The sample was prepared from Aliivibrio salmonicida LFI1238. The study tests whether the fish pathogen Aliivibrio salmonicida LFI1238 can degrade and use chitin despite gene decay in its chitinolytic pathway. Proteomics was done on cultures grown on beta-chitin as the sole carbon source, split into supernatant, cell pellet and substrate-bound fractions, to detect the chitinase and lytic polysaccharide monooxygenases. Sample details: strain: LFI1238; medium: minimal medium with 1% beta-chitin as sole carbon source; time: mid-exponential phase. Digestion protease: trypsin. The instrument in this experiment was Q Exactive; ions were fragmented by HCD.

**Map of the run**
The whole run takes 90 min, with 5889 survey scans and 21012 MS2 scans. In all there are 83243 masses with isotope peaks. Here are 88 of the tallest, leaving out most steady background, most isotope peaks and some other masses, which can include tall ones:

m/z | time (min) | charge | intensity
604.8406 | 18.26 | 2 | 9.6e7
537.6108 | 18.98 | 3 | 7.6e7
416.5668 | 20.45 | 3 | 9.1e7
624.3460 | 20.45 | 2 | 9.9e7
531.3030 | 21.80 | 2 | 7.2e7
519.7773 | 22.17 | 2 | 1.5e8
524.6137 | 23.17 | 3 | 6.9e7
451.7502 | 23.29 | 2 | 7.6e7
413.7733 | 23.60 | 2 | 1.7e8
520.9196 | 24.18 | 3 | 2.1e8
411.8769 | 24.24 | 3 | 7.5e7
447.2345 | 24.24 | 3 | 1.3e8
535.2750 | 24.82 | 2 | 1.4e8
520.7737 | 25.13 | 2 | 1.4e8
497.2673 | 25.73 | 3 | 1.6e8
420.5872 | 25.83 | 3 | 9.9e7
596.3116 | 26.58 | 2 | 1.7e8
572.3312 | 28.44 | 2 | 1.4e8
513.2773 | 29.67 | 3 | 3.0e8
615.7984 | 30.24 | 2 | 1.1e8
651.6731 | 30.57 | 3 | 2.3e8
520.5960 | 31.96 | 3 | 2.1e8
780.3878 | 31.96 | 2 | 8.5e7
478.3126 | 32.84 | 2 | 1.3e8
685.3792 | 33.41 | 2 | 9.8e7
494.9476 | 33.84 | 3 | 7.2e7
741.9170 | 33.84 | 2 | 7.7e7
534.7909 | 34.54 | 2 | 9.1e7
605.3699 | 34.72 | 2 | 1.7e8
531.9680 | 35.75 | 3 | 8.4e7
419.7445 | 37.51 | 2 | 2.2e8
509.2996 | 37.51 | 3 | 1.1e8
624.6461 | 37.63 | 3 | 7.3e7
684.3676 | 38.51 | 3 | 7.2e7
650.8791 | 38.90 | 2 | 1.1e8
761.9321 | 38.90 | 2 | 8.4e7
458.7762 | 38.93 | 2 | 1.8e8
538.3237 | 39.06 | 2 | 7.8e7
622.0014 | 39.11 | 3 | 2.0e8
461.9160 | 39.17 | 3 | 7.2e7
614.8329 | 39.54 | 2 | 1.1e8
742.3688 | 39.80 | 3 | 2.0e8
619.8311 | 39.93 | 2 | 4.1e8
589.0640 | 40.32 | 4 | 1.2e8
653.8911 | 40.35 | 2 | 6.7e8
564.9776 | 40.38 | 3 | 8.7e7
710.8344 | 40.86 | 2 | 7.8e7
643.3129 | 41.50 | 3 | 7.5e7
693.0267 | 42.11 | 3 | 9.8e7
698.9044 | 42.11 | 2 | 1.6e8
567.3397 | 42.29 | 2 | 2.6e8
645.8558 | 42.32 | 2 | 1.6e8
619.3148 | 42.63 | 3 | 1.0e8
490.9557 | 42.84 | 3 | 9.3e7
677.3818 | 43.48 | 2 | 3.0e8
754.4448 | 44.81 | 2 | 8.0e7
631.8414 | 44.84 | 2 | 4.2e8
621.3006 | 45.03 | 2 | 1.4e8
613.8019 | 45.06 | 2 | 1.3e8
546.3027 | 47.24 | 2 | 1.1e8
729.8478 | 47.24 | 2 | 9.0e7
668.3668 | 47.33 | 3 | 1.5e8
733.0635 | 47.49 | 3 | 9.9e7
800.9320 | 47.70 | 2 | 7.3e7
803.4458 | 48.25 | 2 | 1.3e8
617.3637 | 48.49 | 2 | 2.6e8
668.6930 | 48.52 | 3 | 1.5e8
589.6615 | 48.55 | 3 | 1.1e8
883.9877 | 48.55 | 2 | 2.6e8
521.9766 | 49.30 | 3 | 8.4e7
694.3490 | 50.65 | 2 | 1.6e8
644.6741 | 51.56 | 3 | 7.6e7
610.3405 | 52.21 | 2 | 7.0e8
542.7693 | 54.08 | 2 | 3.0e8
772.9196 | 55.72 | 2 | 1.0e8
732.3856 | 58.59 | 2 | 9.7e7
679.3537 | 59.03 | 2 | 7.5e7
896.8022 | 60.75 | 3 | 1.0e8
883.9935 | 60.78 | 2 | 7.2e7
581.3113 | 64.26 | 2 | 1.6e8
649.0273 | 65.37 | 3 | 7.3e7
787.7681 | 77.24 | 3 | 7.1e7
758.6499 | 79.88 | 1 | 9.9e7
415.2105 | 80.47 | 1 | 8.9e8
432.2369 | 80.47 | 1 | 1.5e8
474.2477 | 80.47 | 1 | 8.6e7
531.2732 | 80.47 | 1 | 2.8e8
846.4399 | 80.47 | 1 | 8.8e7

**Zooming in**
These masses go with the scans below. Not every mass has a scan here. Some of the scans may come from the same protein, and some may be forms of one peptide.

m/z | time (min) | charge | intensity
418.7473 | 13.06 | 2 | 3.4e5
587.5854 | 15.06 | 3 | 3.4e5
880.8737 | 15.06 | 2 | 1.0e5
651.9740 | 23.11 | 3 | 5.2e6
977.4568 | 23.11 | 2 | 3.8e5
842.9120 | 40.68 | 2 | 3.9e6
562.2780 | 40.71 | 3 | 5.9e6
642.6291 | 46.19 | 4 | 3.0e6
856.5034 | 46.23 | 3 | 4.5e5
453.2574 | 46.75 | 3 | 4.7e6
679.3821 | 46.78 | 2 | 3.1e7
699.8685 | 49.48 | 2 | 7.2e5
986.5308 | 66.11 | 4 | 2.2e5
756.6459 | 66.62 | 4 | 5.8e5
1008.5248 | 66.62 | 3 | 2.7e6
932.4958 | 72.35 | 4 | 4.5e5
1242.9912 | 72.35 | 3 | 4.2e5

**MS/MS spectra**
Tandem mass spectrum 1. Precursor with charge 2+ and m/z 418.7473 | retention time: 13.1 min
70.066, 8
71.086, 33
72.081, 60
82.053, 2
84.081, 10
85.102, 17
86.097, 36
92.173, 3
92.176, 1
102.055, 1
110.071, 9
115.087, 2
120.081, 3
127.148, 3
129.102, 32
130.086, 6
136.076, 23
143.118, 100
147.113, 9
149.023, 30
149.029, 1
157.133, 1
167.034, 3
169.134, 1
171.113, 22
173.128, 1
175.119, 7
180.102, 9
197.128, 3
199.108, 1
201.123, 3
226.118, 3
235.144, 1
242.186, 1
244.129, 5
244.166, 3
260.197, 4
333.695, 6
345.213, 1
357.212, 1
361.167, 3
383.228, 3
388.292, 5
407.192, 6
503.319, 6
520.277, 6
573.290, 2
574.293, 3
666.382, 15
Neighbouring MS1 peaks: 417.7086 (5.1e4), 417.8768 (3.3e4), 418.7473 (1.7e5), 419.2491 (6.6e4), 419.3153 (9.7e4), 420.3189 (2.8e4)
Candidates, best first:
1) AVYDKIK (99%)
Protein: Isocitrate dehydrogenase [NADP] (icd, B6EIM0)
Explained peaks: immonium V at 72.081, immonium K-17 at 84.081, immonium L/I at 86.097, y1-18 at 129.102, y1-17 at 130.086, immonium Y at 136.076, a2 at 143.118, y1 at 147.113, b2 at 171.113, y2-18 at 242.186, int DK at 244.129, y2 at 260.197, y5(2+) at 333.695, int DKI at 357.212, y6(2+) at 383.228, y3 at 388.292, int YDK at 407.192, y4 at 503.319, int YDKI at 520.277, y5 at 666.382

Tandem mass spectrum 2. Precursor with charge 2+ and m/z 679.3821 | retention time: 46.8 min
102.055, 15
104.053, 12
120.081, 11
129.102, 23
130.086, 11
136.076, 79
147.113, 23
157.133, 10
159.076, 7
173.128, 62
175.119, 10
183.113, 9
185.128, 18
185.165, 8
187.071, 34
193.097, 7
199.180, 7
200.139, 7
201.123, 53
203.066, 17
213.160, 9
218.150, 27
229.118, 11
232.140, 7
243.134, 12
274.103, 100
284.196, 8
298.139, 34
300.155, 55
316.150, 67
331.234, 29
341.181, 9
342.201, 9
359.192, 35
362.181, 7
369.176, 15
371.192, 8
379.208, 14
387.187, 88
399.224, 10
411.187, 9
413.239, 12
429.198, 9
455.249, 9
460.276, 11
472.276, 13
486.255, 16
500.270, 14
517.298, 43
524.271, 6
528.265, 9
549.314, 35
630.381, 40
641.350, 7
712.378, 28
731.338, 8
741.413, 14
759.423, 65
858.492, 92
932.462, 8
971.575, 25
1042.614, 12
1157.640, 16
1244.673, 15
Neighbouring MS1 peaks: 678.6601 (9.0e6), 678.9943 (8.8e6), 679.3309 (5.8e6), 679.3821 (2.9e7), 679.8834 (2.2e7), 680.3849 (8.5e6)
Candidates, best first:
1) ISDALVELGELAK (99%)
Protein: Isocitrate dehydrogenase [NADP] (icd, B6EIM0)
Explained peaks: immonium E at 102.055, y1-18 at 129.102, y1-17 at 130.086, y1 at 147.113, int AL-28 at 157.133, int DA-28 at 159.076, a2 at 173.128, b2-18 at 183.113, int AL at 185.128, int LV-28 at 185.165, int DA at 187.071, y2-18 at 200.139, b2 at 201.123, int SD at 203.066, int LV at 213.160, y2 at 218.150, int VE at 229.118, int EL at 243.134, int SDA at 274.103, int ALV at 284.196, b3-18 at 298.139, int DAL at 300.155, b3 at 316.150, y3 at 331.234, int LVE at 342.201, a4 at 359.192, b4-18 at 369.176, int GELA at 371.192, b4 at 387.187, int DALV at 399.224, int ALVE at 413.239, int ELGE at 429.198, y4 at 460.276, a5 at 472.276, b5 at 500.270, y5 at 517.298, y6 at 630.381, y7-18 at 741.413, y7 at 759.423, y8 at 858.492, y9 at 971.575, y10 at 1042.614, y11 at 1157.640, y12 at 1244.673
Looks chimeric with: MDKDQLIEEGYYGIFGR (3+, m/z 678.66): y1 at 175.119, y2 at 232.140, y3 at 379.208, y5 at 549.314, y6 at 712.378, b6 at 731.338, y8 at 932.462

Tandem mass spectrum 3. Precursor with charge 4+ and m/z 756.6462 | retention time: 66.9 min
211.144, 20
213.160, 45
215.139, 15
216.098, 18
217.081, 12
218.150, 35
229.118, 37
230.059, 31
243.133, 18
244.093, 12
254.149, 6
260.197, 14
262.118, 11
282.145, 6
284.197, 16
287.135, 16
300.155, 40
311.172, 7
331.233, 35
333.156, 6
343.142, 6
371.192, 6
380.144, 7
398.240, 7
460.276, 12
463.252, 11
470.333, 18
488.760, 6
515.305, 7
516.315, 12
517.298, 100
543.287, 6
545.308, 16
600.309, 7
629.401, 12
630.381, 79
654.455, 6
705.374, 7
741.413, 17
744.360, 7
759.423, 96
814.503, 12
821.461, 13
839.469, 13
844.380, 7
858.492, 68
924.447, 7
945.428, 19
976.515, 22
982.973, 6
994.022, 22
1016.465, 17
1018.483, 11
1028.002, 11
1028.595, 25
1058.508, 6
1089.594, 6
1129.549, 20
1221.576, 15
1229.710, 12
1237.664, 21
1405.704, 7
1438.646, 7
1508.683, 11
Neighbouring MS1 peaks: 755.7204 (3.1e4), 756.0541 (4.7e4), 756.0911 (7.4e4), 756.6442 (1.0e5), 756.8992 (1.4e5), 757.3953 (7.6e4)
Relative to scan 2, this peptide measures about 1665.81 Da heavier. The peaks in common include scan 2's y2, y3, y4, y5, y6, y7 and y8.
Candidates, best first:
1) VIANFSEYLTEDQRISDALVELGELAK (99%)
Protein: Isocitrate dehydrogenase [NADP] (icd, B6EIM0)
Explained peaks: b2 at 213.160, int LT at 215.139, int DQ-28 at 216.098, int SE at 217.081, y2 at 218.150, int VE at 229.118, int EL at 243.133, int DQ at 244.093, int NF at 262.118, b3 at 284.197, int DAL at 300.155, y3 at 331.233, int ANF at 333.156, int GELA at 371.192, int SEY at 380.144, b4 at 398.240, y4 at 460.276, y5 at 517.298, b5 at 545.308, y6 at 630.381, y7-18 at 741.413, b7-17 at 744.360, y7 at 759.423, y15(2+) at 821.461, y8 at 858.492, b8 at 924.447, b17-17(2+) at 982.973, y18(2+) at 994.022, b18-17(2+) at 1018.483

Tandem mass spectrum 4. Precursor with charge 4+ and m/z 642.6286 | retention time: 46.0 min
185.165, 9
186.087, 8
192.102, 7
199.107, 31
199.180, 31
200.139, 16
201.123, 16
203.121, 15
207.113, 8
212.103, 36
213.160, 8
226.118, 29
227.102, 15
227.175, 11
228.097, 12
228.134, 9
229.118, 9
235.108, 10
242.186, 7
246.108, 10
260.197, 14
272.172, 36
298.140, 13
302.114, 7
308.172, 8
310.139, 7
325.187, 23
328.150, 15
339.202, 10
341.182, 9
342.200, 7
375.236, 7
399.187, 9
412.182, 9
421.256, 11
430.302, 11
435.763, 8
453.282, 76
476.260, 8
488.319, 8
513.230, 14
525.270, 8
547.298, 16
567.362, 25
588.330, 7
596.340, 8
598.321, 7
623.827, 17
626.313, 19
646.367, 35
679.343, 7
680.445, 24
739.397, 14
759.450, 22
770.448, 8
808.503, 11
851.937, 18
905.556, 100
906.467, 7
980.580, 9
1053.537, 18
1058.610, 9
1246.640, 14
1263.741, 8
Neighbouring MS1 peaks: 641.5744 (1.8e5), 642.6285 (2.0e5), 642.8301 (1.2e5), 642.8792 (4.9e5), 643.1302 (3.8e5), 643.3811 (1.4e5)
Candidates, best first:
1) TPEANIIKLPNISASIPQLHAVIK (99%)
Protein: Isocitrate dehydrogenase [NADP] (icd, B6EIM0)
Explained peaks: b2 at 199.107, int SAS-18 at 228.097, y2-18 at 242.186, int SAS at 246.108, y2 at 260.197, int PEA at 298.140, int HAV at 308.172, b3-18 at 310.139, int LPN at 325.187, b3 at 328.150, int IPQ at 339.202, b4 at 399.187, int PEAN at 412.182, int LHAV at 421.256, y4 at 430.302, y8(2+) at 453.282, int PQLH at 476.260, b5 at 513.230, int PEANI at 525.270, int PQLHA at 547.298, y5 at 567.362, b11(2+) at 596.340, a6 at 598.321, b6 at 626.313, int PQLHAV at 646.367, y6 at 680.445, b7 at 739.397, y7 at 808.503, y8 at 905.556, b9 at 980.580, y12 at 1263.741

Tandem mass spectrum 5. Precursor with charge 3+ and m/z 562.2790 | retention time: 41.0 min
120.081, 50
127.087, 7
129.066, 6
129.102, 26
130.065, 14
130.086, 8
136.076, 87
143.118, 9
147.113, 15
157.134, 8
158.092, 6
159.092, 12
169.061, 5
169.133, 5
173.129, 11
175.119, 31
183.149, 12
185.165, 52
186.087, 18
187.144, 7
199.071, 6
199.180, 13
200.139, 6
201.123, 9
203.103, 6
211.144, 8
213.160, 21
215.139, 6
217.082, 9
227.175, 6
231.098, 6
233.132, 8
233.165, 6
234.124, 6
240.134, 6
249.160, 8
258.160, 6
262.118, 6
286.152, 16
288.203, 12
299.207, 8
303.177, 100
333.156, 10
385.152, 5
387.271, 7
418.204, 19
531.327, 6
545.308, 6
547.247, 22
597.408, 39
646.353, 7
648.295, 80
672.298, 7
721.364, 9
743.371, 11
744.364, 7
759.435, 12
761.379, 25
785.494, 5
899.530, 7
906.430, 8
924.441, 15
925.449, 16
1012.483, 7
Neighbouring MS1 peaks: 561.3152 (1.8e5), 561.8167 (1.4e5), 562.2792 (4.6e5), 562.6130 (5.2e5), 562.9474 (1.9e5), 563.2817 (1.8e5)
Against scan 3, this peptide measures about 1338.74 Da lighter. The peaks in common include that scan's b2, b5 and b8.
Candidates, best first:
1) VIANFSEYLTEDQR (99%)
Protein: Isocitrate dehydrogenase [NADP] (icd, B6EIM0)
Explained peaks: immonium F at 120.081, immonium Y at 136.076, y1-17 at 158.092, y1 at 175.119, a2 at 185.165, int AN at 186.087, int LT-28 at 187.144, int SE-18 at 199.071, int TE-28 at 203.103, b2 at 213.160, int LT at 215.139, int SE at 217.082, int TE at 231.098, int NF-28 at 234.124, int NF at 262.118, y2-17 at 286.152, y2 at 303.177, int ANF at 333.156, y3 at 418.204, b5 at 545.308, y4 at 547.247, y5 at 648.295, b7-18 at 743.371, b7 at 761.379, b8-18 at 906.430, b8 at 924.441, b8 isotope at 925.449

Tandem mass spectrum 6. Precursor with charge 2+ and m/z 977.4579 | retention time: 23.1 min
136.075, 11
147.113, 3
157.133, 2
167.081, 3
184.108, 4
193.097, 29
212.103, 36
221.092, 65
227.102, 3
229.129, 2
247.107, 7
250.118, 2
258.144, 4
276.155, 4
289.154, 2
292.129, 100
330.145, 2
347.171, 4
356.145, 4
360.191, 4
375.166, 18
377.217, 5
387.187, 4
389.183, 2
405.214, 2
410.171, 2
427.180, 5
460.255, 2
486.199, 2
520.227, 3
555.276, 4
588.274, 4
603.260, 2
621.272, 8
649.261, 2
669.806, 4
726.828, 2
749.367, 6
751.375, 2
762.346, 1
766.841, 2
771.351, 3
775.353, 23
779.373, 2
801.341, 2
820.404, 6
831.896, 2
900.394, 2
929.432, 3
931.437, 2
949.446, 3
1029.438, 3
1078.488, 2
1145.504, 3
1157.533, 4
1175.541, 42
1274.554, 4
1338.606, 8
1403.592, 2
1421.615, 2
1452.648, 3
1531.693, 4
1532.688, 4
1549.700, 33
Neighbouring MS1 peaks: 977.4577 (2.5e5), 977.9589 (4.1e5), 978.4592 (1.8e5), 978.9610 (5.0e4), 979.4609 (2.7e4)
Candidates, best first:
1) GYALPNYPEEAKTDEEK (99%)
Protein: Isocitrate dehydrogenase [NADP] (icd, B6EIM0)
Explained peaks: immonium Y at 136.075, y1 at 147.113, int PN-28 at 184.108, a2 at 193.097, int PN at 212.103, b2 at 221.092, int PE at 227.102, y2-18 at 258.144, y2 at 276.155, b3 at 292.129, int PEE at 356.145, int PNY at 375.166, a4 at 377.217, y3-18 at 387.187, b4 at 405.214, int PEEA at 427.180, y4 at 520.227, int PEEAK at 555.276, y10(2+) at 588.274, y5-18 at 603.260, y5 at 621.272, y11(2+) at 669.806, y12(2+) at 726.828, y6 at 749.367, a7 at 751.375, b7-17 at 762.346, b14-17(2+) at 766.841, b7 at 779.373, y7 at 820.404, y14(2+) at 831.896, y8-18 at 931.437, y8 at 949.446, y9 at 1078.488, y10-18 at 1157.533, y10 at 1175.541, y11 at 1338.606, y12 at 1452.648, b14-18 at 1531.693, b14-17 at 1532.688

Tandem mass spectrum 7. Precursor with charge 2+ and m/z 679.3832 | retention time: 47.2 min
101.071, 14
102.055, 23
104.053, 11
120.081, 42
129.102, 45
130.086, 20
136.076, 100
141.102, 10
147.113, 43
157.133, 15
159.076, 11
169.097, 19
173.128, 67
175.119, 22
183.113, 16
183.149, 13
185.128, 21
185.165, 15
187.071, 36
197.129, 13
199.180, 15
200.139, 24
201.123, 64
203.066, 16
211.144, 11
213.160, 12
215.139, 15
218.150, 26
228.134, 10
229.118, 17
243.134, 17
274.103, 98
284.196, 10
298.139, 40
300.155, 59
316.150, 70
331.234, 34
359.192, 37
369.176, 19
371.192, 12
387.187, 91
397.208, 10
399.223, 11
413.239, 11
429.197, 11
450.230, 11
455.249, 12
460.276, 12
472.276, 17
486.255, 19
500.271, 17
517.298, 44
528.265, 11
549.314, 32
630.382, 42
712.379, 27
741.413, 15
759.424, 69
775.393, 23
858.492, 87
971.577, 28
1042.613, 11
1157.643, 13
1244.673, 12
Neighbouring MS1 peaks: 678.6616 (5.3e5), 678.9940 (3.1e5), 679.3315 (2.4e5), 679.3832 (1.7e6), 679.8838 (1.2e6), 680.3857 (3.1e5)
The same precursor as scan 2 and at about the same time. Recurring here: scan 2's y5, y6, y7, y8, y9, y10, y11 and y12.
Candidates, best first:
1) ISDALVELGELAK (99%)
Protein: Isocitrate dehydrogenase [NADP] (icd, B6EIM0)
Explained peaks: immonium E at 102.055, y1-18 at 129.102, y1-17 at 130.086, y1 at 147.113, int AL-28 at 157.133, int DA-28 at 159.076, a2 at 173.128, b2-18 at 183.113, int AL at 185.128, int LV-28 at 185.165, int DA at 187.071, y2-18 at 200.139, b2 at 201.123, int SD at 203.066, int LV at 213.160, int EL-28 at 215.139, y2 at 218.150, int VE at 229.118, int EL at 243.134, int SDA at 274.103, int ALV at 284.196, b3-18 at 298.139, int DAL at 300.155, b3 at 316.150, y3 at 331.234, a4 at 359.192, b4-18 at 369.176, int GELA at 371.192, b4 at 387.187, int DALV at 399.223, int ALVE at 413.239, int ELGE at 429.197, y4 at 460.276, a5 at 472.276, b5 at 500.271, y5 at 517.298, y6 at 630.382, y7-18 at 741.413, y7 at 759.424, y8 at 858.492, y9 at 971.577, y10 at 1042.613, y11 at 1157.643, y12 at 1244.673

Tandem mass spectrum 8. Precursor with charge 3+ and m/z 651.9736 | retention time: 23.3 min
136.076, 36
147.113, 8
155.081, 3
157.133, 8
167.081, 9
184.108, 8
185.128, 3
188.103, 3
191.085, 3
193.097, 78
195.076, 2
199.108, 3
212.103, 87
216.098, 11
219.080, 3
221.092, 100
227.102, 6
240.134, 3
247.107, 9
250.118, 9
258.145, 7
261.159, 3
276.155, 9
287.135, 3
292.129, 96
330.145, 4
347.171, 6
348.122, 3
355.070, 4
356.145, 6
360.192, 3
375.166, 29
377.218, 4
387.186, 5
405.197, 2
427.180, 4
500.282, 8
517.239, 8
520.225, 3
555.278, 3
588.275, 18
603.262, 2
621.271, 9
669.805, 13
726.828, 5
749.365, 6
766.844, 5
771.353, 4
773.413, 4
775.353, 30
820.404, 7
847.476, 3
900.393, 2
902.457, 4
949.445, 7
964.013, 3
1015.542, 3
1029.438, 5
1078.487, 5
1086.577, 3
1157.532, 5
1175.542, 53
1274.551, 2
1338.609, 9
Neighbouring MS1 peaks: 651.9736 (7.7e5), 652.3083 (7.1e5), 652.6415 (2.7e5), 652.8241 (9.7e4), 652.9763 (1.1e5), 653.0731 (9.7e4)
Same neutral mass as scan 6, in a different charge state and at about the same time. The peaks in common include scan 6's y7, y8, y9, y10, y10(2+), y11, y11(2+) and y12(2+).
Candidates, best first:
1) GYALPNYPEEAKTDEEK (99%)
Protein: Isocitrate dehydrogenase [NADP] (icd, B6EIM0)
Explained peaks: immonium Y at 136.076, y1 at 147.113, int AL-28 at 157.133, int PN-28 at 184.108, int AL at 185.128, a2 at 193.097, int PE-28 at 199.108, int PN at 212.103, b2 at 221.092, int PE at 227.102, y2-18 at 258.145, y2 at 276.155, b3 at 292.129, int PEE at 356.145, int PNY at 375.166, y3-18 at 387.186, y3 at 405.197, int PEEA at 427.180, y4 at 520.225, int PEEAK at 555.278, y10(2+) at 588.275, y5-18 at 603.262, y5 at 621.271, y11(2+) at 669.805, y12(2+) at 726.828, y6 at 749.365, b14-17(2+) at 766.844, y7 at 820.404, y8 at 949.445, y9 at 1078.487, y10-18 at 1157.532, y10 at 1175.542, y11 at 1338.609

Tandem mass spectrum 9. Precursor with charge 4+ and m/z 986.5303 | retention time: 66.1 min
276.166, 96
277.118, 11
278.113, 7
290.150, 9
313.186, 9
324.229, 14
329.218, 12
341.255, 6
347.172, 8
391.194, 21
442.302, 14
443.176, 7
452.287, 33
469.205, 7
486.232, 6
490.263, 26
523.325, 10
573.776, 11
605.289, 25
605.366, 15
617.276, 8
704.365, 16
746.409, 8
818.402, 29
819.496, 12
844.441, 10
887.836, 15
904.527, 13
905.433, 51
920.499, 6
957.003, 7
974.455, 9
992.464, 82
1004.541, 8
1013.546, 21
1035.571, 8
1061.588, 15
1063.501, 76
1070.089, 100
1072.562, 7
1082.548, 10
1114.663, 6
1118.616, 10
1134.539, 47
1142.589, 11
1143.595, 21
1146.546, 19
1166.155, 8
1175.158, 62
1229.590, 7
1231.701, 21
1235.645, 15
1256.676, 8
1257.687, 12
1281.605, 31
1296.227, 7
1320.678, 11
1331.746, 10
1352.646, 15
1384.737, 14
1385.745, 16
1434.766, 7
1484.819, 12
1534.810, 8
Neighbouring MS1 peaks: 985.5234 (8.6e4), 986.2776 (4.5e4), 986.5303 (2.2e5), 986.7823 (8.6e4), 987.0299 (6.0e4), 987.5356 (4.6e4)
Candidates, best first:
1) SKIIYTITDEAPALATHSLLPIIQAFAASSNVDVDTR isolated at M+1 (95%)
Protein: Isocitrate dehydrogenase [NADP] (icd, B6EIM0)
Explained peaks: y2 at 276.166, int AFA at 290.150, int IQA at 313.186, int LLP at 324.229, b3 at 329.218, int QAF at 347.172, y3 at 391.194, b4 at 442.302, int PIIQ at 452.287, y4 at 490.263, int PIIQA at 523.325, y5 at 605.289, b5 at 605.366, y7 at 818.402, b7 at 819.496, b25(3+) at 887.836, y8 at 905.433, b18(2+) at 957.003, y9-18 at 974.455, y9 at 992.464, b19-18(2+) at 1004.541, b19(2+) at 1013.546, b9 at 1035.571, y10 at 1063.501, b20(2+) at 1070.089, b21(2+) at 1118.616, y11 at 1134.539, b22-18(2+) at 1166.155, b22(2+) at 1175.158, b23(2+) at 1231.701, b11 at 1235.645, y12 at 1281.605, y13 at 1352.646

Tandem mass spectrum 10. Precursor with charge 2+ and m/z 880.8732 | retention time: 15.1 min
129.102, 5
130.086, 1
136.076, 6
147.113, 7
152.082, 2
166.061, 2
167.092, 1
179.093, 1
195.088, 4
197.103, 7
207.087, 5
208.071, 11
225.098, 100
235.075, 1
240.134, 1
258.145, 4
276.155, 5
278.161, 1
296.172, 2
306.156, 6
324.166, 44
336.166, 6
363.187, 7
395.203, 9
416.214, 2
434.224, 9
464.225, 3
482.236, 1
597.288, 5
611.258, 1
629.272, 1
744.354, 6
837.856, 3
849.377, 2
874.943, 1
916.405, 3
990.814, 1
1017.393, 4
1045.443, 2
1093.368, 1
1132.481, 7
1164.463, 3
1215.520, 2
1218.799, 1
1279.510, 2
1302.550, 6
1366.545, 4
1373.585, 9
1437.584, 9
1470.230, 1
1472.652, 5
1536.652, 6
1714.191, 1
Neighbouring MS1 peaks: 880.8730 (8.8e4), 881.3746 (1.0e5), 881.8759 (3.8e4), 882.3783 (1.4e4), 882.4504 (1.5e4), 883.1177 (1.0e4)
Candidates, best first:
1) SHVASM[Oxidation]SEGDFYASEK (99%)
Protein: Isocitrate dehydrogenase [NADP] (icd, B6EIM0)
Explained peaks: y1-18 at 129.102, y1-17 at 130.086, immonium Y at 136.076, y1 at 147.113, a2 at 197.103, b2-18 at 207.087, b2 at 225.098, int SM[Oxidation] at 235.075, y2-18 at 258.145, y2 at 276.155, a3 at 296.172, b3-18 at 306.156, b3 at 324.166, y3 at 363.187, b4 at 395.203, y4-18 at 416.214, y4 at 434.224, b5-18 at 464.225, b5 at 482.236, y5 at 597.288, b6-18 at 611.258, b6 at 629.272, y6 at 744.354, y8 at 916.405, b10 at 1017.393, y9 at 1045.443, y10 at 1132.481, b11 at 1164.463, y11-64 at 1215.520, y11 at 1279.510, y12-64 at 1302.550, y12 at 1366.545, y13-64 at 1373.585, y13 at 1437.584, y14-64 at 1472.652, y14 at 1536.652

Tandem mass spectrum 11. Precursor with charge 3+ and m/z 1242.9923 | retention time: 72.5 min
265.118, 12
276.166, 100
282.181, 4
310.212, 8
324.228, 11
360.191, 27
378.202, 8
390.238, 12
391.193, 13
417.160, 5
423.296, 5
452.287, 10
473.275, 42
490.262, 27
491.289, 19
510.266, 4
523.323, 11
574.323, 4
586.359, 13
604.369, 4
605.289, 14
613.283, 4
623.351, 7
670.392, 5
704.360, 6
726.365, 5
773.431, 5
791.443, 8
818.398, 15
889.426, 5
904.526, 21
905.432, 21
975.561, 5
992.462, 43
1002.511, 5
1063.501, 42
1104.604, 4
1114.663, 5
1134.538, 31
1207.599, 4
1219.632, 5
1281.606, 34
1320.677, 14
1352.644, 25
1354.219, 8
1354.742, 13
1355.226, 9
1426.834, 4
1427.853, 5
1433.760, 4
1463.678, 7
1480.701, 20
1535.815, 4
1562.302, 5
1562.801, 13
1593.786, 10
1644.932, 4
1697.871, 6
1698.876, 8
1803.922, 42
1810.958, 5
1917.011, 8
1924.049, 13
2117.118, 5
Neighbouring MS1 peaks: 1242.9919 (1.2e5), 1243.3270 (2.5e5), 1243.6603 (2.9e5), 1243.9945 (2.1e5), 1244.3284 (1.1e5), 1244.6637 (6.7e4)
Candidates, best first:
1) IIYTITDEAPALATHSLLPIIQAFAASSNVDVDTR (99%)
Protein: Isocitrate dehydrogenase [NADP] (icd, B6EIM0)
Explained peaks: int YT at 265.118, y2 at 276.166, int PAL at 282.181, int LLP at 324.228, int IYT-18 at 360.191, int IYT at 378.202, b3 at 390.238, y3 at 391.193, int TDEA at 417.160, int PIIQ at 452.287, b4-18 at 473.275, y4 at 490.262, b4 at 491.289, int PIIQA at 523.323, b5-18 at 586.359, b5 at 604.369, y5 at 605.289, int PIIQAF at 670.392, y6 at 704.360, y7 at 818.398, y8 at 905.432, y9 at 992.462, b9-18 at 1002.511, y10 at 1063.501, y11 at 1134.538, y12 at 1281.606, y13 at 1352.644, y26(2+) at 1354.219, y14-17 at 1463.678, y14 at 1480.701, y30(2+) at 1562.302, y30(2+) isotope at 1562.801, y15 at 1593.786, b16 at 1697.871, b16 isotope at 1698.876, y17 at 1803.922, b17 at 1810.958, y18 at 1917.011, b18 at 1924.049, y20 at 2117.118

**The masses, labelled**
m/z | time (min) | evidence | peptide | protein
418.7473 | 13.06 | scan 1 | AVYDKIK | icd
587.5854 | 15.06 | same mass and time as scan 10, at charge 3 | SHVASM[Oxidation]SEGDFYASEK | icd
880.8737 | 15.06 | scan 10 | SHVASM[Oxidation]SEGDFYASEK | icd
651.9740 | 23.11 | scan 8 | GYALPNYPEEAKTDEEK | icd
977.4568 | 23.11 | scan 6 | GYALPNYPEEAKTDEEK | icd
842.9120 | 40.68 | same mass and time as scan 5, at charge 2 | VIANFSEYLTEDQR | icd
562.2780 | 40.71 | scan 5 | VIANFSEYLTEDQR | icd
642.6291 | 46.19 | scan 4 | TPEANIIKLPNISASIPQLHAVIK | icd
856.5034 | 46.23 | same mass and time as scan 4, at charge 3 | TPEANIIKLPNISASIPQLHAVIK | icd
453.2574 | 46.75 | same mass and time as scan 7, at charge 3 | ISDALVELGELAK | icd
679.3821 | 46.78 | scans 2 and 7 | ISDALVELGELAK | icd
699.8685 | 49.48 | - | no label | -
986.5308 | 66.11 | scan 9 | SKIIYTITDEAPALATHSLLPIIQAFAASSNVDVDTR isolated at M+1 | icd
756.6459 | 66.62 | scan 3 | VIANFSEYLTEDQRISDALVELGELAK | icd
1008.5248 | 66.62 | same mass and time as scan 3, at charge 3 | VIANFSEYLTEDQRISDALVELGELAK | icd
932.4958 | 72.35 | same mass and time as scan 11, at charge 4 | IIYTITDEAPALATHSLLPIIQAFAASSNVDVDTR | icd
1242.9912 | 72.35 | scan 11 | IIYTITDEAPALATHSLLPIIQAFAASSNVDVDTR | icd

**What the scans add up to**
- Scans 1, 2, 3, 4, 5, 6, 7, 8, 9, 10 and 11: 9 peptides of Isocitrate dehydrogenase [NADP] (icd, B6EIM0). These scans cover residues 6-42, 50-100, 106-122, 126-132 and 173-188 of its 742 residues.